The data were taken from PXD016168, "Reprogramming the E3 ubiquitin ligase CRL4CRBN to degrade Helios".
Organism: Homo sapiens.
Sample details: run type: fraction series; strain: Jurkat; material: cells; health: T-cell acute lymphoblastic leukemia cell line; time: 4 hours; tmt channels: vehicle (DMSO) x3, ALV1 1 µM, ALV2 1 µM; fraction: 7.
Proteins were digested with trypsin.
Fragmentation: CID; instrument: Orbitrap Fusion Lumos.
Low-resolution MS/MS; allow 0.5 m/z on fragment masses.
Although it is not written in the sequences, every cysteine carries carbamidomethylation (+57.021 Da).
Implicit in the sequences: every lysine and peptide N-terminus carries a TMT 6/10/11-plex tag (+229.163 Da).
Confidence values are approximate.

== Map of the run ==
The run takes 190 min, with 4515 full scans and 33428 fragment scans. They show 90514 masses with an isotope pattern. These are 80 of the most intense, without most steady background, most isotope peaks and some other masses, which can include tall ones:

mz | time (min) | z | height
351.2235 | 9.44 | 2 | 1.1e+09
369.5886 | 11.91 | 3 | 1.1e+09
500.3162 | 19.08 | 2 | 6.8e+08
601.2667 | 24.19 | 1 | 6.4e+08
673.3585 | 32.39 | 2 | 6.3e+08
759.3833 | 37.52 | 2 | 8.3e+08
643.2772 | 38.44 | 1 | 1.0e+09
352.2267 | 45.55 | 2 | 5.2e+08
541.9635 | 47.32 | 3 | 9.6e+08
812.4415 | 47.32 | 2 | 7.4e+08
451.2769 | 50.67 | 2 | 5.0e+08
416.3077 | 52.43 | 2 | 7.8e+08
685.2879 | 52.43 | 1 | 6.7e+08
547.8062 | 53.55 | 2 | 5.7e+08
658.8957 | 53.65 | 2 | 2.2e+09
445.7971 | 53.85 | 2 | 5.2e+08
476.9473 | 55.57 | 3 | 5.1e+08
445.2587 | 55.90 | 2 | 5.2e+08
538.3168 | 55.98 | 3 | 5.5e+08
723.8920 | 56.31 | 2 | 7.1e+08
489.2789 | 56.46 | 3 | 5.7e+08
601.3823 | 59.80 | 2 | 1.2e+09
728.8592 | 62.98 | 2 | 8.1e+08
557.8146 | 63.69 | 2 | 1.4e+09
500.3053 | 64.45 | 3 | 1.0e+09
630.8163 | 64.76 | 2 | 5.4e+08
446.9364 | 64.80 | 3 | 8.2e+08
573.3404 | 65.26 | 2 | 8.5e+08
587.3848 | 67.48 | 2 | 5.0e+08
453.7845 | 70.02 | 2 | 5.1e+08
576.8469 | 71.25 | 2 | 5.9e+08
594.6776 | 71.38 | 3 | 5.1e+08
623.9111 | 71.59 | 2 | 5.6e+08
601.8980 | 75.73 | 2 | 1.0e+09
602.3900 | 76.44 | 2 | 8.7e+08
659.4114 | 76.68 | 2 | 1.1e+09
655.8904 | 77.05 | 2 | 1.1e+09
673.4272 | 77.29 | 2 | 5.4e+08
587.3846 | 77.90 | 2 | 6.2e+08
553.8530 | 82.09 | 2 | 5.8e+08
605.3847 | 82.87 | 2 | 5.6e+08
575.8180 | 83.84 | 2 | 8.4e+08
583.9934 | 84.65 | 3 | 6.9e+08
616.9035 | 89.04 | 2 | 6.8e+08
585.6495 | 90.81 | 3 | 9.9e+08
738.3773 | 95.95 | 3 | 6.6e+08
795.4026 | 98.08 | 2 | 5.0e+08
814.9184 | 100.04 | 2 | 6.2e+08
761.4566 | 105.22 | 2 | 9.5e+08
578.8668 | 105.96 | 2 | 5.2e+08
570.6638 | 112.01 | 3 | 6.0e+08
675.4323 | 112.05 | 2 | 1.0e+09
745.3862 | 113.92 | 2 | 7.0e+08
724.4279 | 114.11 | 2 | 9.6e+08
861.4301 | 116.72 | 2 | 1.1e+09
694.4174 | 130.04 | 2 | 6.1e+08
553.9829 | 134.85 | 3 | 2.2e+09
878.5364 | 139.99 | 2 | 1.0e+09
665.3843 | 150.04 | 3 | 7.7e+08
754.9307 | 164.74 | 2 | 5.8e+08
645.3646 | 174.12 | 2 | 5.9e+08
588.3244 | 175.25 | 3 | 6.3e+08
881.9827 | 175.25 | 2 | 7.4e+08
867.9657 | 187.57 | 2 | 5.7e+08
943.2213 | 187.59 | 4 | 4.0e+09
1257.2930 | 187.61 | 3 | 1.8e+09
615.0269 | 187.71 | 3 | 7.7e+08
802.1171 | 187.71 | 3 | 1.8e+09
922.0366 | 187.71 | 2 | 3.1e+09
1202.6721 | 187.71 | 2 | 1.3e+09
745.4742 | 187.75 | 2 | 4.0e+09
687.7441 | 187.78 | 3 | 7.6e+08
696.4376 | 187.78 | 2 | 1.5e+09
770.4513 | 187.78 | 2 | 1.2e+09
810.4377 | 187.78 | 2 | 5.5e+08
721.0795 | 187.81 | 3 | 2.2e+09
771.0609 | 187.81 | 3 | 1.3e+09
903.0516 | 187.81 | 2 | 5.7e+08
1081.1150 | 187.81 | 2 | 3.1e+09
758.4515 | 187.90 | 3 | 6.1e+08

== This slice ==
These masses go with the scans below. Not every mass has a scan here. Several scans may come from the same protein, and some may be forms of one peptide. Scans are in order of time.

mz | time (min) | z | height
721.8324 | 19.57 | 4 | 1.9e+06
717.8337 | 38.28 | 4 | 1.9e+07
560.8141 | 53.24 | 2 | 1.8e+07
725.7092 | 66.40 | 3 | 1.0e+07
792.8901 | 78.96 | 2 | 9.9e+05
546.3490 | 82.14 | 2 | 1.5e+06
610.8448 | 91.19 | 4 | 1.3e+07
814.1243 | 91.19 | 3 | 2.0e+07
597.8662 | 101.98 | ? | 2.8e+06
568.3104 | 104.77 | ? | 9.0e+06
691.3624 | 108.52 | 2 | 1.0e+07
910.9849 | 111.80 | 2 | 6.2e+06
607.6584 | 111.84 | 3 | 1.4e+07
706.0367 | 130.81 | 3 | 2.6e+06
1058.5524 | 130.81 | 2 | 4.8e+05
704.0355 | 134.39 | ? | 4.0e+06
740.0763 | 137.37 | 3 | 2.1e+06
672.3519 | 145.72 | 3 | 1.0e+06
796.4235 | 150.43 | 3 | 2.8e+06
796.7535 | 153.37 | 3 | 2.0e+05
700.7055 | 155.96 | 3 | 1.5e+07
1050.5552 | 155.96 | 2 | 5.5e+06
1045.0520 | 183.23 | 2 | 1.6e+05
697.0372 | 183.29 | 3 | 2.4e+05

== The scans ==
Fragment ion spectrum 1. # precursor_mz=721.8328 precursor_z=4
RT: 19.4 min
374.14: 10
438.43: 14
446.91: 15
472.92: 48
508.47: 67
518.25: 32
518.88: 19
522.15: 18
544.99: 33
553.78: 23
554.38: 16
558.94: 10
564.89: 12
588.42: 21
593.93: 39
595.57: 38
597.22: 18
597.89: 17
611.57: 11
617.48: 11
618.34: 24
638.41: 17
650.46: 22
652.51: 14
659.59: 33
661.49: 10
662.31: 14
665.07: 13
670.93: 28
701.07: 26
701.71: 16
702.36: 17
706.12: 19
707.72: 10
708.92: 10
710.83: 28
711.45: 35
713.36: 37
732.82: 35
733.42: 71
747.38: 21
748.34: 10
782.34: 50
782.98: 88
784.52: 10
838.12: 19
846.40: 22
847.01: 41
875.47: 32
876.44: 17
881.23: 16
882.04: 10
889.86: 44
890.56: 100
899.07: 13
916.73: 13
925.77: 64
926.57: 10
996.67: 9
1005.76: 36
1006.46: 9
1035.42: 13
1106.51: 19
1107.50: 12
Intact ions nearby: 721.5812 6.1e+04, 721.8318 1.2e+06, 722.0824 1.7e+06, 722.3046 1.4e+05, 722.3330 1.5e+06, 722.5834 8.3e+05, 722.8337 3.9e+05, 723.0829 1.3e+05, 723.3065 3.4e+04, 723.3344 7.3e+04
Matches:
1. WSDEQCASQVM[+15.9949]QTGQQHPQTHR (0.99)
Protein: Dedicator of cytokinesis protein 2 (DOCK2, Q92608)
Peak assignments:
374.14: 10 "unassigned"
438.43: 14 "unassigned"
446.91: 15 "unassigned"
472.92: 48 "unassigned"
508.47: 67 "unassigned"
518.25: 32 "unassigned"
518.88: 19 "unassigned"
522.15: 18 "y13+++"
544.99: 33 "y9++"
553.78: 23 "unassigned"
554.38: 16 "unassigned"
558.94: 10 "unassigned"
564.89: 12 "y14+++"
588.42: 21 "unassigned"
593.93: 39 "y15+++"
595.57: 38 "y10++"
597.22: 18 "unassigned"
597.89: 17 "unassigned"
611.57: 11 "unassigned"
617.48: 11 "unassigned"
618.34: 24 "b3"
638.41: 17 "y5"
650.46: 22 "unassigned"
652.51: 14 "unassigned"
659.59: 33 "y11++"
661.49: 10 "unassigned"
662.31: 14 "unassigned"
665.07: 13 "unassigned"
670.93: 28 "y17+++"
701.07: 26 "unassigned"
701.71: 16 "unassigned"
702.36: 17 "unassigned"
706.12: 19 "unassigned"
707.72: 10 "unassigned"
708.92: 10 "unassigned"
710.83: 28 "unassigned"
711.45: 35 "unassigned"
713.36: 37 "y18+++"
732.82: 35 "y12++"
733.42: 71 "unassigned"
747.38: 21 "b4"
748.34: 10 "b4 13C"
782.34: 50 "y13++"
782.98: 88 "unassigned"
784.52: 10 "b11++"
838.12: 19 "unassigned"
846.40: 22 "y14++"
847.01: 41 "unassigned"
875.47: 32 "b5"
876.44: 17 "b5 13C"
881.23: 16 "unassigned"
882.04: 10 "unassigned"
889.86: 44 "y15++ or b13-H2O++"
890.56: 100 "unassigned"
899.07: 13 "b13++"
916.73: 13 "unassigned"
925.77: 64 "y16++"
926.57: 10 "unassigned"
996.67: 9 "unassigned"
1005.76: 36 "y17++"
1006.46: 9 "unassigned"
1035.42: 13 "b6"
1106.51: 19 "b7"
1107.50: 12 "b7 13C"

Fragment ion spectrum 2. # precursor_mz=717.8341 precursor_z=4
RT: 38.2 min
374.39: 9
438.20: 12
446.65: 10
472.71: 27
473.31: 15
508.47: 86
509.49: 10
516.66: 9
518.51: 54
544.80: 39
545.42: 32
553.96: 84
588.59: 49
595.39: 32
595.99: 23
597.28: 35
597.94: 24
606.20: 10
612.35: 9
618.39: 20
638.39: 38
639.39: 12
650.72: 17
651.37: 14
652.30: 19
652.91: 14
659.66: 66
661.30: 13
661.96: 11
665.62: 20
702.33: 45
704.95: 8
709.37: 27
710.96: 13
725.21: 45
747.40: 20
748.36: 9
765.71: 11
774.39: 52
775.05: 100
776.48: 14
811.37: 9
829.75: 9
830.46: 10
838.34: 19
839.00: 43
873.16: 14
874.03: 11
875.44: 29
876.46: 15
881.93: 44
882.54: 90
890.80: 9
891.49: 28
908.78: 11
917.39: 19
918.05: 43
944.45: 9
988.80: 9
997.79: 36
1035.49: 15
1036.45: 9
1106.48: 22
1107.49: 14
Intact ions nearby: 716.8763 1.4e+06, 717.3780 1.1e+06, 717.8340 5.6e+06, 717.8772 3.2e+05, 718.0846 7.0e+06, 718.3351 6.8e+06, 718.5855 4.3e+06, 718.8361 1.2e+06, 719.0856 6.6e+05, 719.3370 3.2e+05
Compared with scan 1, this peptide measures about 15.99 Da lighter. Recurring here: scan 1's b3, b4, b5, b6, b7, y5, y10++ and y11++. Moved by the same mass, divided by the ion's charge: that scan's b11++ to 776.48, y12++ to 725.21, y13++ to 774.39, y14++ to 838.34, y15+++ to 588.59.
Matches:
1. WSDEQCASQVMQTGQQHPQTHR (0.99)
Protein: Dedicator of cytokinesis protein 2 (DOCK2, Q92608)
Peak assignments:
374.39: 9 "unassigned"
438.20: 12 "unassigned"
446.65: 10 "unassigned"
472.71: 27 "unassigned"
473.31: 15 "unassigned"
508.47: 86 "unassigned"
509.49: 10 "unassigned"
516.66: 9 "unassigned"
518.51: 54 "unassigned"
544.80: 39 "unassigned"
545.42: 32 "unassigned"
553.96: 84 "unassigned"
588.59: 49 "y15+++"
595.39: 32 "y10++"
595.99: 23 "unassigned"
597.28: 35 "unassigned"
597.94: 24 "unassigned"
606.20: 10 "unassigned"
612.35: 9 "unassigned"
618.39: 20 "b3"
638.39: 38 "y5"
639.39: 12 "y5 13C"
650.72: 17 "unassigned"
651.37: 14 "unassigned"
652.30: 19 "unassigned"
652.91: 14 "unassigned"
659.66: 66 "y11++"
661.30: 13 "unassigned"
661.96: 11 "unassigned"
665.62: 20 "y17+++"
702.33: 45 "unassigned"
704.95: 8 "unassigned"
709.37: 27 "unassigned"
710.96: 13 "unassigned"
725.21: 45 "y12++"
747.40: 20 "b4"
748.36: 9 "b4 13C"
765.71: 11 "unassigned"
774.39: 52 "y13++"
775.05: 100 "unassigned"
776.48: 14 "b11++"
811.37: 9 "unassigned"
829.75: 9 "unassigned"
830.46: 10 "unassigned"
838.34: 19 "y14++"
839.00: 43 "unassigned"
873.16: 14 "unassigned"
874.03: 11 "unassigned"
875.44: 29 "b5"
876.46: 15 "b5 13C"
881.93: 44 "y15++"
882.54: 90 "unassigned"
890.80: 9 "unassigned"
891.49: 28 "unassigned"
908.78: 11 "unassigned"
917.39: 19 "y16++"
918.05: 43 "unassigned"
944.45: 9 "unassigned"
988.80: 9 "unassigned"
997.79: 36 "y17++"
1035.49: 15 "b6"
1036.45: 9 "b6 13C"
1106.48: 22 "b7"
1107.49: 14 "b7 13C"

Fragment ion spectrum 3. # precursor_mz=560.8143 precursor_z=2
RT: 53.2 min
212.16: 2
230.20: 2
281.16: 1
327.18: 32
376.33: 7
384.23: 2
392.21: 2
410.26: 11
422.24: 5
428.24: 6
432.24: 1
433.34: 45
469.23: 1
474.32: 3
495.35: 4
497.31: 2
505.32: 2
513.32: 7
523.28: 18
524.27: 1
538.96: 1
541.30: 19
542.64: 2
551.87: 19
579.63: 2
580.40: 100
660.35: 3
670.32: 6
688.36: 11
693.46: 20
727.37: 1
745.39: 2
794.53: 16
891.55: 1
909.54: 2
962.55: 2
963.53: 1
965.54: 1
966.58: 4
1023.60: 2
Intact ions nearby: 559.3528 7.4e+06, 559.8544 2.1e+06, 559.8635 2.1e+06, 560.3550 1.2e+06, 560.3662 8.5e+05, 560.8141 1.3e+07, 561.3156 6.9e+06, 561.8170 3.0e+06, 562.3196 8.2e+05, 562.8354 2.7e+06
Matches:
1. PTIFEER (0.90)
Protein: Tyrosine-protein kinase JAK3 (JAK3, P52333)
Peak assignments:
212.16: 2 "unassigned"
230.20: 2 "unassigned"
281.16: 1 "unassigned"
327.18: 32 "b1"
376.33: 7 "unassigned"
384.23: 2 "unassigned"
392.21: 2 "unassigned"
410.26: 11 "b2-H2O"
422.24: 5 "unassigned"
428.24: 6 "b2"
432.24: 1 "unassigned"
433.34: 45 "y3"
469.23: 1 "unassigned"
474.32: 3 "unassigned"
495.35: 4 "unassigned"
497.31: 2 "unassigned"
505.32: 2 "unassigned"
513.32: 7 "a3"
523.28: 18 "b3-H2O"
524.27: 1 "b3-H2O 13C"
538.96: 1 "unassigned"
541.30: 19 "b3"
542.64: 2 "unassigned"
551.87: 19 "p-H2O++"
579.63: 2 "unassigned"
580.40: 100 "y4"
660.35: 3 "a4"
670.32: 6 "b4-H2O"
688.36: 11 "b4"
693.46: 20 "y5"
727.37: 1 "unassigned"
745.39: 2 "unassigned"
794.53: 16 "y6"
891.55: 1 "unassigned"
909.54: 2 "unassigned"
962.55: 2 "unassigned"
963.53: 1 "unassigned"
965.54: 1 "unassigned"
966.58: 4 "unassigned"
1023.60: 2 "unassigned"

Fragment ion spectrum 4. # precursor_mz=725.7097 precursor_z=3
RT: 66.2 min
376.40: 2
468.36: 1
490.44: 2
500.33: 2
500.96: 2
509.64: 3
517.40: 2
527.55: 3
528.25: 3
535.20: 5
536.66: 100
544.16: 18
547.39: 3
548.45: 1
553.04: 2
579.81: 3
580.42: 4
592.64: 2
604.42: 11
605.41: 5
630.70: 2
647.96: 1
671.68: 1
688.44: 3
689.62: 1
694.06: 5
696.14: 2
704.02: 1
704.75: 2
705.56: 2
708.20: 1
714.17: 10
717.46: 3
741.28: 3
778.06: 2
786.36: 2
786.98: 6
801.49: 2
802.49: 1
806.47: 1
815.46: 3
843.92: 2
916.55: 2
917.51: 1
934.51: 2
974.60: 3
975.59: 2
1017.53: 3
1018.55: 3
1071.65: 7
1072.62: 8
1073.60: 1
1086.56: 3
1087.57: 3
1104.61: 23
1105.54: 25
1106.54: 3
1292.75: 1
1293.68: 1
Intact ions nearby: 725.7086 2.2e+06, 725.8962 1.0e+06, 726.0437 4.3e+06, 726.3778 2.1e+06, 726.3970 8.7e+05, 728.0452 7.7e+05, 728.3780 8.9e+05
Matches:
1. ENSQLDTSPPCLGGNK (0.99)
Protein: BolA-like protein 1 (BOLA1, Q9Y3E2)
Peak assignments:
376.40: 2 "unassigned"
468.36: 1 "unassigned"
490.44: 2 "unassigned"
500.33: 2 "unassigned"
500.96: 2 "unassigned"
509.64: 3 "unassigned"
517.40: 2 "unassigned"
527.55: 3 "unassigned"
528.25: 3 "unassigned"
535.20: 5 "unassigned"
536.66: 100 "y8++"
544.16: 18 "b8-H2O++"
547.39: 3 "y3"
548.45: 1 "y3 13C"
553.04: 2 "b8++"
579.81: 3 "y9++"
580.42: 4 "unassigned"
592.64: 2 "unassigned"
604.42: 11 "y4"
605.41: 5 "y4 13C"
630.70: 2 "unassigned"
647.96: 1 "unassigned"
671.68: 1 "unassigned"
688.44: 3 "b4"
689.62: 1 "b4 13C"
694.06: 5 "unassigned"
696.14: 2 "unassigned"
704.02: 1 "unassigned"
704.75: 2 "unassigned"
705.56: 2 "unassigned"
708.20: 1 "unassigned"
714.17: 10 "unassigned"
717.46: 3 "y5"
741.28: 3 "unassigned"
778.06: 2 "unassigned"
786.36: 2 "unassigned"
786.98: 6 "unassigned"
801.49: 2 "b5"
802.49: 1 "b5 13C"
806.47: 1 "unassigned"
815.46: 3 "unassigned"
843.92: 2 "unassigned"
916.55: 2 "unassigned"
917.51: 1 "unassigned"
934.51: 2 "unassigned"
974.60: 3 "y7"
975.59: 2 "unassigned"
1017.53: 3 "b7"
1018.55: 3 "unassigned"
1071.65: 7 "y8"
1072.62: 8 "unassigned"
1073.60: 1 "unassigned"
1086.56: 3 "b8-H2O"
1087.57: 3 "b8-NH3"
1104.61: 23 "b8"
1105.54: 25 "unassigned"
1106.54: 3 "unassigned"
1292.75: 1 "unassigned"
1293.68: 1 "unassigned"

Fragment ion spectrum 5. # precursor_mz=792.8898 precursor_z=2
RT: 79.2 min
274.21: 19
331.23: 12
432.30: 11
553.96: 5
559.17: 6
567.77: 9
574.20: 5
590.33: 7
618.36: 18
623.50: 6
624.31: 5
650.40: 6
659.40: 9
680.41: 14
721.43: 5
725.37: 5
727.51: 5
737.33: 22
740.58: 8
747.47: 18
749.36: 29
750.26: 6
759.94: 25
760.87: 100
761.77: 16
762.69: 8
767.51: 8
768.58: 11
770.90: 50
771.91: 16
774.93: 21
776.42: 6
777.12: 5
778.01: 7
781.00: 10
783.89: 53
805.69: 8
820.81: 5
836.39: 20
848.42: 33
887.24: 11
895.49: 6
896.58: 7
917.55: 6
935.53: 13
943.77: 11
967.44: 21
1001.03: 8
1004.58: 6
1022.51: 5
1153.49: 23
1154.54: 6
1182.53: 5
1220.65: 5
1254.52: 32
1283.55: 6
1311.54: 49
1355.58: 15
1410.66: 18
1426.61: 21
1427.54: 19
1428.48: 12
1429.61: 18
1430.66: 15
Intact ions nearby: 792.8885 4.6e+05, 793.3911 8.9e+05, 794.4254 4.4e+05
Matches:
1. TTWMVSSCEVR (0.99)
Protein: Neuralized-like protein 4 (NEURL4, Q96JN8)
Peak assignments:
274.21: 19 "y2"
331.23: 12 "b1"
432.30: 11 "b2"
553.96: 5 "unassigned"
559.17: 6 "unassigned"
567.77: 9 "unassigned"
574.20: 5 "unassigned"
590.33: 7 "a3"
618.36: 18 "b3"
623.50: 6 "unassigned"
624.31: 5 "unassigned"
650.40: 6 "y5"
659.40: 9 "unassigned"
680.41: 14 "unassigned"
721.43: 5 "a4"
725.37: 5 "unassigned"
727.51: 5 "unassigned"
737.33: 22 "y6"
740.58: 8 "unassigned"
747.47: 18 "unassigned"
749.36: 29 "b4"
750.26: 6 "b4 13C"
759.94: 25 "unassigned"
760.87: 100 "unassigned"
761.77: 16 "unassigned"
762.69: 8 "unassigned"
767.51: 8 "unassigned"
768.58: 11 "unassigned"
770.90: 50 "unassigned"
771.91: 16 "unassigned"
774.93: 21 "unassigned"
776.42: 6 "unassigned"
777.12: 5 "unassigned"
778.01: 7 "unassigned"
781.00: 10 "unassigned"
783.89: 53 "p-H2O++"
805.69: 8 "unassigned"
820.81: 5 "unassigned"
836.39: 20 "y7"
848.42: 33 "b5"
887.24: 11 "unassigned"
895.49: 6 "unassigned"
896.58: 7 "unassigned"
917.55: 6 "b6-H2O"
935.53: 13 "b6"
943.77: 11 "unassigned"
967.44: 21 "y8"
1001.03: 8 "unassigned"
1004.58: 6 "b7-H2O"
1022.51: 5 "b7"
1153.49: 23 "y9"
1154.54: 6 "unassigned"
1182.53: 5 "b8"
1220.65: 5 "unassigned"
1254.52: 32 "y10"
1283.55: 6 "a9"
1311.54: 49 "b9"
1355.58: 15 "unassigned"
1410.66: 18 "b10"
1426.61: 21 "unassigned"
1427.54: 19 "unassigned"
1428.48: 12 "unassigned"
1429.61: 18 "unassigned"
1430.66: 15 "unassigned"

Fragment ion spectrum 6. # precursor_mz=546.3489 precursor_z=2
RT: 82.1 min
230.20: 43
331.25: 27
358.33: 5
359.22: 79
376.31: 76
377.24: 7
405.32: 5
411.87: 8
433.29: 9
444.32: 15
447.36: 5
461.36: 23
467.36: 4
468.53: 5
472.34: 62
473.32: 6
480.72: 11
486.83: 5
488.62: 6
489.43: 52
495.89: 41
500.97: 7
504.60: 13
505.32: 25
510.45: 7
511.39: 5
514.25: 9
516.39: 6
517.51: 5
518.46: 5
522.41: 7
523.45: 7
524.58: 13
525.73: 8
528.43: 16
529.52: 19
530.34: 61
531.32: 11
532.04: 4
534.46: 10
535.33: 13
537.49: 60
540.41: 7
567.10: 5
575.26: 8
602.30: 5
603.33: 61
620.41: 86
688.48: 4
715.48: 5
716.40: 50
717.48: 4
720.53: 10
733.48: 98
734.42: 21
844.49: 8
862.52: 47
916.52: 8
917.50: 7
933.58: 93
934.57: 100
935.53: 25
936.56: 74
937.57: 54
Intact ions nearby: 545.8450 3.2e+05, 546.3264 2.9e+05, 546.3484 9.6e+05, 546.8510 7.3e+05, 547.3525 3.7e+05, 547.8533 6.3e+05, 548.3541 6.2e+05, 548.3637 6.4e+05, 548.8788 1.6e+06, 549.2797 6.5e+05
Matches:
1. SRFLALR (0.60)
Protein: Protein L-Myc (MYCL, P12524) (or a close relative), if the peptide is right
Peak assignments:
230.20: 43 "unassigned"
331.25: 27 "unassigned"
358.33: 5 "unassigned"
359.22: 79 "y3"
376.31: 76 "unassigned"
377.24: 7 "unassigned"
405.32: 5 "unassigned"
411.87: 8 "unassigned"
433.29: 9 "unassigned"
444.32: 15 "unassigned"
447.36: 5 "unassigned"
461.36: 23 "unassigned"
467.36: 4 "unassigned"
468.53: 5 "unassigned"
472.34: 62 "y4"
473.32: 6 "unassigned"
480.72: 11 "unassigned"
486.83: 5 "unassigned"
488.62: 6 "unassigned"
489.43: 52 "unassigned"
495.89: 41 "unassigned"
500.97: 7 "unassigned"
504.60: 13 "unassigned"
505.32: 25 "unassigned"
510.45: 7 "unassigned"
511.39: 5 "unassigned"
514.25: 9 "unassigned"
516.39: 6 "unassigned"
517.51: 5 "unassigned"
518.46: 5 "unassigned"
522.41: 7 "unassigned"
523.45: 7 "unassigned"
524.58: 13 "unassigned"
525.73: 8 "unassigned"
528.43: 16 "unassigned"
529.52: 19 "unassigned"
530.34: 61 "unassigned"
531.32: 11 "unassigned"
532.04: 4 "unassigned"
534.46: 10 "unassigned"
535.33: 13 "unassigned"
537.49: 60 "p-H2O++"
540.41: 7 "unassigned"
567.10: 5 "unassigned"
575.26: 8 "unassigned"
602.30: 5 "unassigned"
603.33: 61 "b3-NH3"
620.41: 86 "b3"
688.48: 4 "unassigned"
715.48: 5 "b4-H2O"
716.40: 50 "unassigned"
717.48: 4 "unassigned"
720.53: 10 "unassigned"
733.48: 98 "b4"
734.42: 21 "b4 13C"
844.49: 8 "unassigned"
862.52: 47 "unassigned"
916.52: 8 "unassigned"
917.50: 7 "unassigned"
933.58: 93 "unassigned"
934.57: 100 "unassigned"
935.53: 25 "unassigned"
936.56: 74 "unassigned"
937.57: 54 "unassigned"

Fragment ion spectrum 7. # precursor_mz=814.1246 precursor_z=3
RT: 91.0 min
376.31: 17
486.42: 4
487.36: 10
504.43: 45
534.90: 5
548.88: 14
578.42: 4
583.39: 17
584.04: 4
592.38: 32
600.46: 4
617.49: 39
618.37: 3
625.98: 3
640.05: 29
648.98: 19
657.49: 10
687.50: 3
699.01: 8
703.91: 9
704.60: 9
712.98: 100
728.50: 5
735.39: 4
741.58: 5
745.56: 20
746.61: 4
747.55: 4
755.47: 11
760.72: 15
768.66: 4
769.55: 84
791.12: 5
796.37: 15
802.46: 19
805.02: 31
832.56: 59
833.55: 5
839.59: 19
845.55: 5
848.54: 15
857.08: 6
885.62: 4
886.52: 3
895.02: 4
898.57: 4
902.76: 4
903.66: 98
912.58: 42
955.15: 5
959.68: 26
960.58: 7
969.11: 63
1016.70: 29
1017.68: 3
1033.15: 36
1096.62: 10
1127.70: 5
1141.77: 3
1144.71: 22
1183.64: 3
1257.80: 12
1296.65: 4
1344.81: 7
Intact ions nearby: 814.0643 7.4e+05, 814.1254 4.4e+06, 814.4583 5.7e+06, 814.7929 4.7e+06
Matches:
1. EQLSSANHSLQLASQIQK (0.99)
Protein: Homeobox protein cut-like 1 (CUX1, P39880)
Peak assignments:
376.31: 17 "y1"
486.42: 4 "y2-H2O"
487.36: 10 "b2"
504.43: 45 "y2"
534.90: 5 "unassigned"
548.88: 14 "b8++"
578.42: 4 "unassigned"
583.39: 17 "b3-NH3 or b9-H2O++"
584.04: 4 "unassigned"
592.38: 32 "b9++"
600.46: 4 "unassigned"
617.49: 39 "y3"
618.37: 3 "y3 13C"
625.98: 3 "unassigned"
640.05: 29 "b10-H2O++"
648.98: 19 "b10++"
657.49: 10 "unassigned"
687.50: 3 "b4"
699.01: 8 "unassigned"
703.91: 9 "b11-H2O++"
704.60: 9 "unassigned"
712.98: 100 "b11++"
728.50: 5 "y4-NH3"
735.39: 4 "unassigned"
741.58: 5 "y11++"
745.56: 20 "y4"
746.61: 4 "y4 13C"
747.55: 4 "unassigned"
755.47: 11 "unassigned"
760.72: 15 "b12-H2O++"
768.66: 4 "unassigned"
769.55: 84 "b12++"
791.12: 5 "unassigned"
796.37: 15 "unassigned"
802.46: 19 "unassigned"
805.02: 31 "b13++"
832.56: 59 "y5"
833.55: 5 "y5 13C"
839.59: 19 "b14-H2O++"
845.55: 5 "b6"
848.54: 15 "b14++"
857.08: 6 "unassigned"
885.62: 4 "y6-H2O"
886.52: 3 "unassigned"
895.02: 4 "unassigned"
898.57: 4 "unassigned"
902.76: 4 "unassigned"
903.66: 98 "y6"
912.58: 42 "b15++"
955.15: 5 "unassigned"
959.68: 26 "b7"
960.58: 7 "b7 13C"
969.11: 63 "b16++"
1016.70: 29 "y7"
1017.68: 3 "y7 13C"
1033.15: 36 "b17++"
1096.62: 10 "b8"
1127.70: 5 "y8-NH3"
1141.77: 3 "unassigned"
1144.71: 22 "y8"
1183.64: 3 "b9"
1257.80: 12 "y9"
1296.65: 4 "b10"
1344.81: 7 "y10"

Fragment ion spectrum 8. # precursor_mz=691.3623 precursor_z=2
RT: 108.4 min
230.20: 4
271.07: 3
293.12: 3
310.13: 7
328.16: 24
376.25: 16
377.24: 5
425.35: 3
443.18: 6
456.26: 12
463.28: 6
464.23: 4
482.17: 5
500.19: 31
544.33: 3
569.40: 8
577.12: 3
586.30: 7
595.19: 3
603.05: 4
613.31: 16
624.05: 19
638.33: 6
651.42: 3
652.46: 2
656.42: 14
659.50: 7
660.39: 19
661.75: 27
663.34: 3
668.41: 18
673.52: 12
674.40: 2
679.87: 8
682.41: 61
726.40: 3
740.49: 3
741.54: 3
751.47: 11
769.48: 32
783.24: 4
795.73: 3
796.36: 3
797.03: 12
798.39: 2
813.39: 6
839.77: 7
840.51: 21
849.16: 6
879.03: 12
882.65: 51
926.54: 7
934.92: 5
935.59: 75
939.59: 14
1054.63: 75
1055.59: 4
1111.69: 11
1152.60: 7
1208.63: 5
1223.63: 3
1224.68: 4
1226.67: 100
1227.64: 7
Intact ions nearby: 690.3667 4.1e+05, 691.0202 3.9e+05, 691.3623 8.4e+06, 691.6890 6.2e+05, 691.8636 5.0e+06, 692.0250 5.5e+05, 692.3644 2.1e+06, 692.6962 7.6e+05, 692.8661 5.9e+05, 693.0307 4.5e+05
Matches:
1. PELSLLGDGDH (0.99)
Protein: Isoamyl acetate-hydrolyzing esterase 1 homolog (IAH1, Q2TAA2)
Peak assignments:
230.20: 4 "unassigned"
271.07: 3 "y2"
293.12: 3 "unassigned"
310.13: 7 "y3-H2O"
328.16: 24 "y3"
376.25: 16 "unassigned"
377.24: 5 "unassigned"
425.35: 3 "unassigned"
443.18: 6 "y4"
456.26: 12 "b2"
463.28: 6 "unassigned"
464.23: 4 "unassigned"
482.17: 5 "y5-H2O"
500.19: 31 "y5"
544.33: 3 "unassigned"
569.40: 8 "b3"
577.12: 3 "unassigned"
586.30: 7 "unassigned"
595.19: 3 "y6-H2O"
603.05: 4 "unassigned"
613.31: 16 "y6"
624.05: 19 "unassigned"
638.33: 6 "b4-H2O"
651.42: 3 "unassigned"
652.46: 2 "unassigned"
656.42: 14 "b4"
659.50: 7 "unassigned"
660.39: 19 "unassigned"
661.75: 27 "unassigned"
663.34: 3 "unassigned"
668.41: 18 "unassigned"
673.52: 12 "unassigned"
674.40: 2 "unassigned"
679.87: 8 "unassigned"
682.41: 61 "p-H2O++"
726.40: 3 "y7"
740.49: 3 "unassigned"
741.54: 3 "a5"
751.47: 11 "b5-H2O"
769.48: 32 "b5"
783.24: 4 "unassigned"
795.73: 3 "unassigned"
796.36: 3 "unassigned"
797.03: 12 "unassigned"
798.39: 2 "unassigned"
813.39: 6 "y8"
839.77: 7 "unassigned"
840.51: 21 "unassigned"
849.16: 6 "unassigned"
879.03: 12 "unassigned"
882.65: 51 "b6"
926.54: 7 "y9"
934.92: 5 "unassigned"
935.59: 75 "unassigned"
939.59: 14 "b7"
1054.63: 75 "b8"
1055.59: 4 "unassigned"
1111.69: 11 "b9"
1152.60: 7 "unassigned"
1208.63: 5 "b10-H2O"
1223.63: 3 "unassigned"
1224.68: 4 "unassigned"
1226.67: 100 "b10"
1227.64: 7 "b10 13C"

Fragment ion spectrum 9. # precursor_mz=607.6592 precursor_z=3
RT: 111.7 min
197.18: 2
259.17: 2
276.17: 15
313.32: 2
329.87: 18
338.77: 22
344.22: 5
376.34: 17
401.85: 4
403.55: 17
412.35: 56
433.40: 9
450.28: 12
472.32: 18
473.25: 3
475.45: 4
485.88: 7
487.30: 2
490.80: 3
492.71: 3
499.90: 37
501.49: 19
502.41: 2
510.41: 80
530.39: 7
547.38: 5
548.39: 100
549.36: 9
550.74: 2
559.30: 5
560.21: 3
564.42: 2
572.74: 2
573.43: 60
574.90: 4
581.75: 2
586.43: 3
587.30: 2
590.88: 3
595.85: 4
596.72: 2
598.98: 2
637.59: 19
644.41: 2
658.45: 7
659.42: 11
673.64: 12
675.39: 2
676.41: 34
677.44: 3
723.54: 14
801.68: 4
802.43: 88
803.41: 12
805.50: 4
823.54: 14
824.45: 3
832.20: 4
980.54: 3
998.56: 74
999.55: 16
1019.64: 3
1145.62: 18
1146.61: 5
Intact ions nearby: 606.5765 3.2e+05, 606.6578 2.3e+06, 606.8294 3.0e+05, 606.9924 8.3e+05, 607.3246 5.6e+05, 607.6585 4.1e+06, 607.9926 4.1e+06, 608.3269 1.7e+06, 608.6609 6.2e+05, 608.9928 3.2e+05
Matches:
1. EQWEPVFQN[+0.9840]GK (0.95)
Protein: Protein FRG1 (FRG1, Q14331)
Peak assignments:
197.18: 2 "unassigned"
259.17: 2 "unassigned"
276.17: 15 "unassigned"
313.32: 2 "unassigned"
329.87: 18 "unassigned"
338.77: 22 "y4++"
344.22: 5 "unassigned"
376.34: 17 "y1"
401.85: 4 "unassigned"
403.55: 17 "unassigned"
412.35: 56 "y5++"
433.40: 9 "y2"
450.28: 12 "b5++"
472.32: 18 "unassigned"
473.25: 3 "unassigned"
475.45: 4 "unassigned"
485.88: 7 "unassigned"
487.30: 2 "b2"
490.80: 3 "b6-H2O++"
492.71: 3 "unassigned"
499.90: 37 "b6++"
501.49: 19 "unassigned"
502.41: 2 "unassigned"
510.41: 80 "y7++"
530.39: 7 "y3-H2O"
547.38: 5 "unassigned"
548.39: 100 "y3"
549.36: 9 "y3 13C"
550.74: 2 "unassigned"
559.30: 5 "unassigned"
560.21: 3 "unassigned"
564.42: 2 "unassigned"
572.74: 2 "unassigned"
573.43: 60 "b7++"
574.90: 4 "y8++"
581.75: 2 "unassigned"
586.43: 3 "unassigned"
587.30: 2 "unassigned"
590.88: 3 "unassigned"
595.85: 4 "unassigned"
596.72: 2 "unassigned"
598.98: 2 "unassigned"
637.59: 19 "b8++"
644.41: 2 "unassigned"
658.45: 7 "y4-H2O"
659.42: 11 "unassigned"
673.64: 12 "unassigned"
675.39: 2 "unassigned"
676.41: 34 "y4"
677.44: 3 "y4 13C"
723.54: 14 "b10++"
801.68: 4 "unassigned"
802.43: 88 "b4"
803.41: 12 "b4 13C"
805.50: 4 "unassigned"
823.54: 14 "y5"
824.45: 3 "y5 13C"
832.20: 4 "unassigned"
980.54: 3 "b6-H2O"
998.56: 74 "b6"
999.55: 16 "b6 13C"
1019.64: 3 "y7"
1145.62: 18 "b7"
1146.61: 5 "b7 13C"

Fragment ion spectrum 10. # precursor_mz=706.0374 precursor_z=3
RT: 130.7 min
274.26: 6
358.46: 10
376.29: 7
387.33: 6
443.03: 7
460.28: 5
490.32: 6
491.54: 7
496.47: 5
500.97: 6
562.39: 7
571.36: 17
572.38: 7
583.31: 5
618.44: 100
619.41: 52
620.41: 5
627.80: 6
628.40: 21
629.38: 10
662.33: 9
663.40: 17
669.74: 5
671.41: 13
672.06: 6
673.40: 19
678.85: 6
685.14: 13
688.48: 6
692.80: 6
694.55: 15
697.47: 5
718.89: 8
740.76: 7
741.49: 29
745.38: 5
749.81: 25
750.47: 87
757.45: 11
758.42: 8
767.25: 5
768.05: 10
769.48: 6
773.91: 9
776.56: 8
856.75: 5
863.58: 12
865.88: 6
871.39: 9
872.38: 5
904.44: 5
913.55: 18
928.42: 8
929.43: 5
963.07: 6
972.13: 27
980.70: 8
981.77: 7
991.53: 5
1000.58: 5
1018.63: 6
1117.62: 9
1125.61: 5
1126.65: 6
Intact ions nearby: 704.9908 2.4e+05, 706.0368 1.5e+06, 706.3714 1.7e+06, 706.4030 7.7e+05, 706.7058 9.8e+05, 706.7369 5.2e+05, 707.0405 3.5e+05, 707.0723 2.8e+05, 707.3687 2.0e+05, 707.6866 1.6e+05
Matches:
1. IFGAPPPSESM[+15.9949]EGPSLVR (0.99)
Protein: Activator of basal transcription 1 (ABT1, Q9ULW3)
Peak assignments:
274.26: 6 "y2"
358.46: 10 "b5++"
376.29: 7 "unassigned"
387.33: 6 "y3"
443.03: 7 "unassigned"
460.28: 5 "unassigned"
490.32: 6 "b2"
491.54: 7 "unassigned"
496.47: 5 "y9++"
500.97: 6 "unassigned"
562.39: 7 "unassigned"
571.36: 17 "y5"
572.38: 7 "y5 13C"
583.31: 5 "unassigned"
618.44: 100 "b4"
619.41: 52 "b4 13C"
620.41: 5 "unassigned"
627.80: 6 "unassigned"
628.40: 21 "y6"
629.38: 10 "y6 13C"
662.33: 9 "unassigned"
663.40: 17 "unassigned"
669.74: 5 "unassigned"
671.41: 13 "b11-H2O++"
672.06: 6 "unassigned"
673.40: 19 "unassigned"
678.85: 6 "unassigned"
685.14: 13 "unassigned"
688.48: 6 "unassigned"
692.80: 6 "unassigned"
694.55: 15 "unassigned"
697.47: 5 "b5-H2O"
718.89: 8 "unassigned"
740.76: 7 "unassigned"
741.49: 29 "unassigned"
745.38: 5 "unassigned"
749.81: 25 "y14++"
750.47: 87 "unassigned"
757.45: 11 "y7"
758.42: 8 "unassigned"
767.25: 5 "unassigned"
768.05: 10 "unassigned"
769.48: 6 "unassigned"
773.91: 9 "unassigned"
776.56: 8 "unassigned"
856.75: 5 "unassigned"
863.58: 12 "unassigned"
865.88: 6 "unassigned"
871.39: 9 "unassigned"
872.38: 5 "unassigned"
904.44: 5 "y8"
913.55: 18 "unassigned"
928.42: 8 "unassigned"
929.43: 5 "unassigned"
963.07: 6 "unassigned"
972.13: 27 "unassigned"
980.70: 8 "unassigned"
981.77: 7 "unassigned"
991.53: 5 "y9"
1000.58: 5 "unassigned"
1018.63: 6 "unassigned"
1117.62: 9 "unassigned"
1125.61: 5 "b9"
1126.65: 6 "unassigned"

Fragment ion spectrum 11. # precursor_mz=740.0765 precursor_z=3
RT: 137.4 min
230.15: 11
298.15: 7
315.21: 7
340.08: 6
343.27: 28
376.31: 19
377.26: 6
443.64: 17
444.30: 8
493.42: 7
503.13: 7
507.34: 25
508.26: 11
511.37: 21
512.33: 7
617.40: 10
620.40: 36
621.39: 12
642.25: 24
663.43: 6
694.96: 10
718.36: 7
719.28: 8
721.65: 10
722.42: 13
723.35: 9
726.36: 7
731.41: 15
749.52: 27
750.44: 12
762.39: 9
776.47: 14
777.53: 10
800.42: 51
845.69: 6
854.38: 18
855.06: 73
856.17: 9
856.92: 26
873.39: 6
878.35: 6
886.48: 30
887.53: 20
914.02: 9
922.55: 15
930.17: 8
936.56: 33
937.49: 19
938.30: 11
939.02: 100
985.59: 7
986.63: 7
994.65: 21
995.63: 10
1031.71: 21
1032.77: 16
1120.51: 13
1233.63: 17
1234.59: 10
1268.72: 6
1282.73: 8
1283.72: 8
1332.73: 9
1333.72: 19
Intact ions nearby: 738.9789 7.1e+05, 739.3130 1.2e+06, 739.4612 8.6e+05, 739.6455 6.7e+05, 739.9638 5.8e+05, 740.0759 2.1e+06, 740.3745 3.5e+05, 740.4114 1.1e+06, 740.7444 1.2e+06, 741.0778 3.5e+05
Matches:
1. LPAPPACPAEVHELMK (0.99)
Protein: Tyrosine-protein kinase JAK3 (JAK3, P52333)
Peak assignments:
230.15: 11 "unassigned"
298.15: 7 "unassigned"
315.21: 7 "a1"
340.08: 6 "unassigned"
343.27: 28 "b1"
376.31: 19 "y1"
377.26: 6 "y1 13C"
443.64: 17 "unassigned"
444.30: 8 "unassigned"
493.42: 7 "unassigned"
503.13: 7 "unassigned"
507.34: 25 "y2"
508.26: 11 "y2 13C"
511.37: 21 "b3"
512.33: 7 "b3 13C"
617.40: 10 "b10++"
620.40: 36 "y3"
621.39: 12 "y3 13C"
642.25: 24 "y9++"
663.43: 6 "unassigned"
694.96: 10 "unassigned"
718.36: 7 "unassigned"
719.28: 8 "unassigned"
721.65: 10 "unassigned"
722.42: 13 "unassigned"
723.35: 9 "unassigned"
726.36: 7 "b12-H2O++"
731.41: 15 "y4-H2O"
749.52: 27 "y4"
750.44: 12 "y4 13C"
762.39: 9 "unassigned"
776.47: 14 "b6"
777.53: 10 "unassigned"
800.42: 51 "unassigned"
845.69: 6 "y13-H2O++"
854.38: 18 "y13++"
855.06: 73 "unassigned"
856.17: 9 "unassigned"
856.92: 26 "b14++"
873.39: 6 "unassigned"
878.35: 6 "unassigned"
886.48: 30 "y5"
887.53: 20 "y5 13C"
914.02: 9 "unassigned"
922.55: 15 "unassigned"
930.17: 8 "unassigned"
936.56: 33 "b7"
937.49: 19 "b7 13C"
938.30: 11 "unassigned"
939.02: 100 "unassigned"
985.59: 7 "y6"
986.63: 7 "unassigned"
994.65: 21 "unassigned"
995.63: 10 "unassigned"
1031.71: 21 "unassigned"
1032.77: 16 "unassigned"
1120.51: 13 "unassigned"
1233.63: 17 "b10"
1234.59: 10 "b10 13C"
1268.72: 6 "unassigned"
1282.73: 8 "y9"
1283.72: 8 "unassigned"
1332.73: 9 "b11"
1333.72: 19 "unassigned"

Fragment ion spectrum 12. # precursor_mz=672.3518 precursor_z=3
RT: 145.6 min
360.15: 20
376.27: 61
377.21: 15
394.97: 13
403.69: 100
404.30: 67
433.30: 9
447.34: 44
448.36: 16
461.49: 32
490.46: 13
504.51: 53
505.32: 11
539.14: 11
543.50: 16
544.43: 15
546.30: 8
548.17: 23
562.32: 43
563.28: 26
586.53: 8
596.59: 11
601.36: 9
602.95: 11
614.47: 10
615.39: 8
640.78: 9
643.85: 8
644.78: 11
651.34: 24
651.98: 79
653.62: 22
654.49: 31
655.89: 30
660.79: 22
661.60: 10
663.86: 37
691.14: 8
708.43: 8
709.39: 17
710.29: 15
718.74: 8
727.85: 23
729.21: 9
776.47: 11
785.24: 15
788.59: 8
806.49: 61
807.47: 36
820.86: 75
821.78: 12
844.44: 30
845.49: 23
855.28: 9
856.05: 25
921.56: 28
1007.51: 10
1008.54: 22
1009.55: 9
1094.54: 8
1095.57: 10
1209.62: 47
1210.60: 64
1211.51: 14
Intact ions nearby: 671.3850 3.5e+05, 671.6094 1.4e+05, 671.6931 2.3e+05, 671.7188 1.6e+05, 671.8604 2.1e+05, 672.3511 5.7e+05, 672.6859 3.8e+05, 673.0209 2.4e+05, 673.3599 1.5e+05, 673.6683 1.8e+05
Matches:
1. VTIADDYSDPFDAK (0.99)
Protein: SH2 domain-containing adapter protein B (SHB, Q15464)
Peak assignments:
360.15: 20 "unassigned"
376.27: 61 "y1"
377.21: 15 "y1 13C"
394.97: 13 "unassigned"
403.69: 100 "y5++"
404.30: 67 "unassigned"
433.30: 9 "unassigned"
447.34: 44 "y2"
448.36: 16 "y2 13C"
461.49: 32 "y6++"
490.46: 13 "unassigned"
504.51: 53 "b7++"
505.32: 11 "unassigned"
539.14: 11 "unassigned"
543.50: 16 "b3"
544.43: 15 "unassigned"
546.30: 8 "unassigned"
548.17: 23 "unassigned"
562.32: 43 "y3"
563.28: 26 "unassigned"
586.53: 8 "unassigned"
596.59: 11 "unassigned"
601.36: 9 "unassigned"
602.95: 11 "unassigned"
614.47: 10 "b4"
615.39: 8 "unassigned"
640.78: 9 "unassigned"
643.85: 8 "y9++"
644.78: 11 "unassigned"
651.34: 24 "unassigned"
651.98: 79 "unassigned"
653.62: 22 "unassigned"
654.49: 31 "unassigned"
655.89: 30 "unassigned"
660.79: 22 "unassigned"
661.60: 10 "unassigned"
663.86: 37 "unassigned"
691.14: 8 "unassigned"
708.43: 8 "unassigned"
709.39: 17 "y4"
710.29: 15 "unassigned"
718.74: 8 "unassigned"
727.85: 23 "b11++ or y11-H2O++"
729.21: 9 "unassigned"
776.47: 11 "unassigned"
785.24: 15 "unassigned"
788.59: 8 "unassigned"
806.49: 61 "y5"
807.47: 36 "y5 13C"
820.86: 75 "b13++"
821.78: 12 "unassigned"
844.44: 30 "b6"
845.49: 23 "unassigned"
855.28: 9 "unassigned"
856.05: 25 "unassigned"
921.56: 28 "y6"
1007.51: 10 "b7"
1008.54: 22 "y7"
1009.55: 9 "y7 13C"
1094.54: 8 "b8"
1095.57: 10 "unassigned"
1209.62: 47 "b9"
1210.60: 64 "unassigned"
1211.51: 14 "unassigned"

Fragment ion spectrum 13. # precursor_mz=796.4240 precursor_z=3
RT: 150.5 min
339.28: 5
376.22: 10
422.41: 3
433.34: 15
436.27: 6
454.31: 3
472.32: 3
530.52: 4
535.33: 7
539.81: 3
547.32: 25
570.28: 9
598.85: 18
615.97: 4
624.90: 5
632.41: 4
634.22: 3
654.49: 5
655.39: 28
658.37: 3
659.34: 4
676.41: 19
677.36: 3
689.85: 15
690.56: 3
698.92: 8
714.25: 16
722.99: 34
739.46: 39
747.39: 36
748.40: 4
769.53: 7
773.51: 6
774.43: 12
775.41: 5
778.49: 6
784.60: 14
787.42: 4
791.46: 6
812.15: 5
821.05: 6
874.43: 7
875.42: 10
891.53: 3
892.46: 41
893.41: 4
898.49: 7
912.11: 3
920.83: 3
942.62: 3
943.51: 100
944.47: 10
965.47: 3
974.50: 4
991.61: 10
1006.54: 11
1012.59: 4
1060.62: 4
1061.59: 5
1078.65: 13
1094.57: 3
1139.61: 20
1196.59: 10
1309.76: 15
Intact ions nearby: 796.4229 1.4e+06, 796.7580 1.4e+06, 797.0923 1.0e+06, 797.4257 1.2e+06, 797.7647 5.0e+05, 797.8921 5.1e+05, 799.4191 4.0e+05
Matches:
1. DCEIPVPVGISVTDENGK (0.99)
Protein: GTP-binding protein 10 (GTPBP10, A4D1E9)
Peak assignments:
339.28: 5 "unassigned"
376.22: 10 "y1"
422.41: 3 "unassigned"
433.34: 15 "y2"
436.27: 6 "unassigned"
454.31: 3 "unassigned"
472.32: 3 "unassigned"
530.52: 4 "unassigned"
535.33: 7 "unassigned"
539.81: 3 "y8++"
547.32: 25 "y3"
570.28: 9 "b8++"
598.85: 18 "b9++"
615.97: 4 "unassigned"
624.90: 5 "y10++"
632.41: 4 "unassigned"
634.22: 3 "b3"
654.49: 5 "unassigned"
655.39: 28 "b10++"
658.37: 3 "y4-H2O"
659.34: 4 "y4-NH3"
676.41: 19 "y4"
677.36: 3 "y4 13C"
689.85: 15 "b11-H2O++"
690.56: 3 "unassigned"
698.92: 8 "b11++"
714.25: 16 "unassigned"
722.99: 34 "y12++"
739.46: 39 "b12-H2O++"
747.39: 36 "b4"
748.40: 4 "unassigned"
769.53: 7 "unassigned"
773.51: 6 "y5-H2O"
774.43: 12 "y5-NH3"
775.41: 5 "y5-NH3 13C"
778.49: 6 "unassigned"
784.60: 14 "unassigned"
787.42: 4 "unassigned"
791.46: 6 "y5"
812.15: 5 "unassigned"
821.05: 6 "y14++"
874.43: 7 "y6-H2O"
875.42: 10 "y6-NH3"
891.53: 3 "unassigned"
892.46: 41 "y6"
893.41: 4 "y6 13C"
898.49: 7 "unassigned"
912.11: 3 "b15-H2O++"
920.83: 3 "unassigned"
942.62: 3 "unassigned"
943.51: 100 "b6"
944.47: 10 "b6 13C"
965.47: 3 "unassigned"
974.50: 4 "y7-NH3"
991.61: 10 "y7"
1006.54: 11 "b17++"
1012.59: 4 "a7"
1060.62: 4 "y8-H2O"
1061.59: 5 "y8-NH3"
1078.65: 13 "y8"
1094.57: 3 "unassigned"
1139.61: 20 "b8"
1196.59: 10 "b9"
1309.76: 15 "b10"

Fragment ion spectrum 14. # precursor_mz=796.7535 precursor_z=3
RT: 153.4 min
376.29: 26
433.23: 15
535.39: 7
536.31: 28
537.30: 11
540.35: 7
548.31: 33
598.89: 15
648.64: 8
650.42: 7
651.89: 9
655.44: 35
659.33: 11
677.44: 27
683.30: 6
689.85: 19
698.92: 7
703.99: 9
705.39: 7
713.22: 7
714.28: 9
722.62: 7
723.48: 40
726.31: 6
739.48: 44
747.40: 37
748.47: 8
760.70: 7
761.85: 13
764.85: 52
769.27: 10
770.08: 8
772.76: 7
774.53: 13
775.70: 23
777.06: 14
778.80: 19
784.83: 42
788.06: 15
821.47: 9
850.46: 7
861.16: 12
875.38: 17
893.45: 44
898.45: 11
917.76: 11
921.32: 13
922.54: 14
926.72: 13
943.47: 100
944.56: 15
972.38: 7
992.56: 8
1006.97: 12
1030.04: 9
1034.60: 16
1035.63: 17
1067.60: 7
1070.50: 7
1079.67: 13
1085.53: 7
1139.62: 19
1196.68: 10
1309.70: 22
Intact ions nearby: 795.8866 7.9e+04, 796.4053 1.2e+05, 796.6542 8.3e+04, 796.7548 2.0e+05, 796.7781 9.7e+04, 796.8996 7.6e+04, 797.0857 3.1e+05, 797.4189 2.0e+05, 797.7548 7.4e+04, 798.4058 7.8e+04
Against scan 13, this peptide measures about 0.99 Da heavier. Recurring here: scan 13's b10, b10++, b11++, b17++, y1, y2, y12++ and y14++.
Matches:
1. DCEIPVPVGISVTDEN[+0.9840]GK (0.99)
Protein: GTP-binding protein 10 (GTPBP10, A4D1E9)
Peak assignments:
376.29: 26 "y1"
433.23: 15 "y2"
535.39: 7 "unassigned"
536.31: 28 "unassigned"
537.30: 11 "unassigned"
540.35: 7 "y8++"
548.31: 33 "y3"
598.89: 15 "b9++"
648.64: 8 "unassigned"
650.42: 7 "unassigned"
651.89: 9 "unassigned"
655.44: 35 "b10++"
659.33: 11 "y4-H2O"
677.44: 27 "y4"
683.30: 6 "unassigned"
689.85: 19 "b11-H2O++"
698.92: 7 "b11++"
703.99: 9 "unassigned"
705.39: 7 "unassigned"
713.22: 7 "unassigned"
714.28: 9 "unassigned"
722.62: 7 "unassigned"
723.48: 40 "y12++"
726.31: 6 "unassigned"
739.48: 44 "b12-H2O++"
747.40: 37 "b4"
748.47: 8 "unassigned"
760.70: 7 "unassigned"
761.85: 13 "unassigned"
764.85: 52 "unassigned"
769.27: 10 "unassigned"
770.08: 8 "unassigned"
772.76: 7 "unassigned"
774.53: 13 "unassigned"
775.70: 23 "unassigned"
777.06: 14 "unassigned"
778.80: 19 "unassigned"
784.83: 42 "unassigned"
788.06: 15 "unassigned"
821.47: 9 "y14++"
850.46: 7 "unassigned"
861.16: 12 "unassigned"
875.38: 17 "y6-H2O"
893.45: 44 "y6"
898.45: 11 "unassigned"
917.76: 11 "unassigned"
921.32: 13 "b15++"
922.54: 14 "unassigned"
926.72: 13 "unassigned"
943.47: 100 "b6"
944.56: 15 "b6 13C"
972.38: 7 "unassigned"
992.56: 8 "y7"
1006.97: 12 "b17++"
1030.04: 9 "unassigned"
1034.60: 16 "unassigned"
1035.63: 17 "unassigned"
1067.60: 7 "unassigned"
1070.50: 7 "unassigned"
1079.67: 13 "y8"
1085.53: 7 "unassigned"
1139.62: 19 "b8"
1196.68: 10 "b9"
1309.70: 22 "b10"

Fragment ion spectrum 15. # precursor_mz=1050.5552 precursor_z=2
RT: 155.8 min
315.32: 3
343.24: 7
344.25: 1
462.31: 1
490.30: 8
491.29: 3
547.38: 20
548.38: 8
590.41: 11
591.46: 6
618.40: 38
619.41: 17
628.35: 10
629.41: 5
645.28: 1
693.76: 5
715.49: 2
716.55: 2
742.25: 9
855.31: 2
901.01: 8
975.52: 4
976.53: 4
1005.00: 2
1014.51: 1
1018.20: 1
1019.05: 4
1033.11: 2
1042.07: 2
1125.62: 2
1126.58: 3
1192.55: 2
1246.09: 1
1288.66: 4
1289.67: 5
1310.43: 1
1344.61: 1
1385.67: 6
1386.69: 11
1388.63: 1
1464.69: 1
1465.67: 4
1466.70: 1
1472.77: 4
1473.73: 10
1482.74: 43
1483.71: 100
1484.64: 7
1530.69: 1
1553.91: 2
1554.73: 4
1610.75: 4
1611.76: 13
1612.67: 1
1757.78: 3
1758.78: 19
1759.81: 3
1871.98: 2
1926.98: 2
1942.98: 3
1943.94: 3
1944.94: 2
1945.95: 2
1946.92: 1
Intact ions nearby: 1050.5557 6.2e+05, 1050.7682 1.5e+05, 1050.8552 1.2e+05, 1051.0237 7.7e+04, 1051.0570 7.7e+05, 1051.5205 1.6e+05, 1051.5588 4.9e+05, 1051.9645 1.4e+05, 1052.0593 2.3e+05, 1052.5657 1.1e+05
Compared with scan 10, this peptide measures about 15.99 Da lighter. Shared peaks include that scan's b2, b4, b9 and y6. Shifted by that mass, divided by the ion's charge: scan 10's y9 to 975.52, y14++ to 742.25.
Matches:
1. IFGAPPPSESMEGPSLVR (0.90)
Protein: Activator of basal transcription 1 (ABT1, Q9ULW3)
Peak assignments:
315.32: 3 "a1"
343.24: 7 "b1"
344.25: 1 "unassigned"
462.31: 1 "a2"
490.30: 8 "b2"
491.29: 3 "b2 13C"
547.38: 20 "b3"
548.38: 8 "b3 13C"
590.41: 11 "a4"
591.46: 6 "unassigned"
618.40: 38 "b4"
619.41: 17 "b4 13C"
628.35: 10 "y6"
629.41: 5 "unassigned"
645.28: 1 "unassigned"
693.76: 5 "unassigned"
715.49: 2 "b5"
716.55: 2 "unassigned"
742.25: 9 "y14++"
855.31: 2 "unassigned"
901.01: 8 "unassigned"
975.52: 4 "y9"
976.53: 4 "unassigned"
1005.00: 2 "unassigned"
1014.51: 1 "unassigned"
1018.20: 1 "unassigned"
1019.05: 4 "unassigned"
1033.11: 2 "unassigned"
1042.07: 2 "unassigned"
1125.62: 2 "b9"
1126.58: 3 "unassigned"
1192.55: 2 "unassigned"
1246.09: 1 "unassigned"
1288.66: 4 "y12"
1289.67: 5 "unassigned"
1310.43: 1 "unassigned"
1344.61: 1 "unassigned"
1385.67: 6 "y13"
1386.69: 11 "unassigned"
1388.63: 1 "unassigned"
1464.69: 1 "y14-H2O"
1465.67: 4 "y14-NH3"
1466.70: 1 "y14-NH3 13C"
1472.77: 4 "b12"
1473.73: 10 "unassigned"
1482.74: 43 "y14"
1483.71: 100 "unassigned"
1484.64: 7 "unassigned"
1530.69: 1 "unassigned"
1553.91: 2 "unassigned"
1554.73: 4 "unassigned"
1610.75: 4 "y16"
1611.76: 13 "unassigned"
1612.67: 1 "unassigned"
1757.78: 3 "y17"
1758.78: 19 "unassigned"
1759.81: 3 "unassigned"
1871.98: 2 "unassigned"
1926.98: 2 "unassigned"
1942.98: 3 "unassigned"
1943.94: 3 "unassigned"
1944.94: 2 "unassigned"
1945.95: 2 "unassigned"
1946.92: 1 "unassigned"

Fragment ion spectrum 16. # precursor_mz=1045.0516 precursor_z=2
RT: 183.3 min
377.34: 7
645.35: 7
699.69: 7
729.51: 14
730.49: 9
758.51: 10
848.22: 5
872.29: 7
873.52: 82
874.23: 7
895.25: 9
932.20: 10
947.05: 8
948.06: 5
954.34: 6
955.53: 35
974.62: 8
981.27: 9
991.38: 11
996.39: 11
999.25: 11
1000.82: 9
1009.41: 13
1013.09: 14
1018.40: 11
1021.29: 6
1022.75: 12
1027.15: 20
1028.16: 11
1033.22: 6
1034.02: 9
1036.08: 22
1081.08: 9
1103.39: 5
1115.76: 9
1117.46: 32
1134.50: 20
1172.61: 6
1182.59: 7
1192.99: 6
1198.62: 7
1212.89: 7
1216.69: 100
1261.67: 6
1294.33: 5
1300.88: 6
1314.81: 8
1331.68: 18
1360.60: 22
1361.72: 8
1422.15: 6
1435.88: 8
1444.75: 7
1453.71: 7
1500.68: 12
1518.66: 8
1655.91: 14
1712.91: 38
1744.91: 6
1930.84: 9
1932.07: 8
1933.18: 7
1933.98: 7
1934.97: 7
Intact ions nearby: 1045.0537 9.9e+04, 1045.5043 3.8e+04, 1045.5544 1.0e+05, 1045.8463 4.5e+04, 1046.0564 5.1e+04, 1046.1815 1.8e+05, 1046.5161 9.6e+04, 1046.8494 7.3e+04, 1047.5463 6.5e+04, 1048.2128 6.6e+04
Matches:
1. FGPNLDTCPEGTILGLR (0.99)
Protein: Neuralized-like protein 4 (NEURL4, Q96JN8)
Peak assignments:
377.34: 7 "b1"
645.35: 7 "b4"
699.69: 7 "unassigned"
729.51: 14 "y7"
730.49: 9 "unassigned"
758.51: 10 "b5"
848.22: 5 "y16-H2O++"
872.29: 7 "unassigned"
873.52: 82 "b6"
874.23: 7 "unassigned"
895.25: 9 "unassigned"
932.20: 10 "unassigned"
947.05: 8 "unassigned"
948.06: 5 "unassigned"
954.34: 6 "unassigned"
955.53: 35 "y9"
974.62: 8 "b7"
981.27: 9 "unassigned"
991.38: 11 "unassigned"
996.39: 11 "unassigned"
999.25: 11 "unassigned"
1000.82: 9 "unassigned"
1009.41: 13 "unassigned"
1013.09: 14 "unassigned"
1018.40: 11 "unassigned"
1021.29: 6 "unassigned"
1022.75: 12 "unassigned"
1027.15: 20 "unassigned"
1028.16: 11 "unassigned"
1033.22: 6 "unassigned"
1034.02: 9 "unassigned"
1036.08: 22 "p-H2O++"
1081.08: 9 "unassigned"
1103.39: 5 "unassigned"
1115.76: 9 "y10"
1117.46: 32 "unassigned"
1134.50: 20 "b8"
1172.61: 6 "unassigned"
1182.59: 7 "unassigned"
1192.99: 6 "unassigned"
1198.62: 7 "y11-H2O"
1212.89: 7 "unassigned"
1216.69: 100 "y11"
1261.67: 6 "unassigned"
1294.33: 5 "unassigned"
1300.88: 6 "unassigned"
1314.81: 8 "unassigned"
1331.68: 18 "y12"
1360.60: 22 "b10"
1361.72: 8 "b10 13C"
1422.15: 6 "unassigned"
1435.88: 8 "unassigned"
1444.75: 7 "y13"
1453.71: 7 "unassigned"
1500.68: 12 "b12-H2O"
1518.66: 8 "b12"
1655.91: 14 "y15"
1712.91: 38 "y16"
1744.91: 6 "b14"
1930.84: 9 "unassigned"
1932.07: 8 "unassigned"
1933.18: 7 "unassigned"
1933.98: 7 "unassigned"
1934.97: 7 "unassigned"

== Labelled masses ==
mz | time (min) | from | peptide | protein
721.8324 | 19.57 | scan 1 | WSDEQCASQVM[+15.9949]QTGQQHPQTHR | DOCK2
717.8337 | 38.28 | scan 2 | WSDEQCASQVMQTGQQHPQTHR | DOCK2
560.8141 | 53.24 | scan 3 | PTIFEER | JAK3
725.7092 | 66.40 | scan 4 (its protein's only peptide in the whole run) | ENSQLDTSPPCLGGNK | BOLA1 (rests on one peptide)
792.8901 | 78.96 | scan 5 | TTWMVSSCEVR | NEURL4
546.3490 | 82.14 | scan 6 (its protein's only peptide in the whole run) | SRFLALR (uncertain) | MYCL (or a close relative), if the peptide is right (rests on one peptide)
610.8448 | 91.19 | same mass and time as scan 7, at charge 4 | EQLSSANHSLQLASQIQK | CUX1
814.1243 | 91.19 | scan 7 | EQLSSANHSLQLASQIQK | CUX1
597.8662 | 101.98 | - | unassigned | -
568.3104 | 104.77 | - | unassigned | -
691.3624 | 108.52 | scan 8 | PELSLLGDGDH | IAH1
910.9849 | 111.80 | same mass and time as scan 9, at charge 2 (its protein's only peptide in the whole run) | EQWEPVFQN[+0.9840]GK | FRG1 (rests on one peptide)
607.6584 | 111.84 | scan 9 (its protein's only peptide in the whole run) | EQWEPVFQN[+0.9840]GK | FRG1 (rests on one peptide)
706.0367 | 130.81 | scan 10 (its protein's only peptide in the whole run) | IFGAPPPSESM[+15.9949]EGPSLVR | ABT1 (rests on one peptide)
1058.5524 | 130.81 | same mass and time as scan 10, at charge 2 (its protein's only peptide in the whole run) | IFGAPPPSESM[+15.9949]EGPSLVR | ABT1 (rests on one peptide)
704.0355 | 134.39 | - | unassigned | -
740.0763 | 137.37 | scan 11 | LPAPPACPAEVHELMK | JAK3
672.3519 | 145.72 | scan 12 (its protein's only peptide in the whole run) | VTIADDYSDPFDAK | SHB (rests on one peptide)
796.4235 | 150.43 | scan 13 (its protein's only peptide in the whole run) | DCEIPVPVGISVTDENGK | GTPBP10 (rests on one peptide)
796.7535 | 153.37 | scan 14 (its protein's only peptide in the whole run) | DCEIPVPVGISVTDEN[+0.9840]GK | GTPBP10 (rests on one peptide)
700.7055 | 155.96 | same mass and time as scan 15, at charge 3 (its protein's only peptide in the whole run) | IFGAPPPSESMEGPSLVR | ABT1 (rests on one peptide)
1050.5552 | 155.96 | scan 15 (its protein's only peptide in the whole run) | IFGAPPPSESMEGPSLVR | ABT1 (rests on one peptide)
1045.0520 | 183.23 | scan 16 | FGPNLDTCPEGTILGLR | NEURL4
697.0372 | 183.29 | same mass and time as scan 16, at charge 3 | FGPNLDTCPEGTILGLR | NEURL4

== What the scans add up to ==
- Scans 3 and 11: 2 peptides of Tyrosine-protein kinase JAK3 (JAK3, P52333). These scans cover residues 814-820 and 1060-1075 of its 1124 residues.
- Scans 5 and 16: 2 peptides of Neuralized-like protein 4 (NEURL4, Q96JN8). These scans cover residues 1005-1015 and 1233-1249 of its 1562 residues.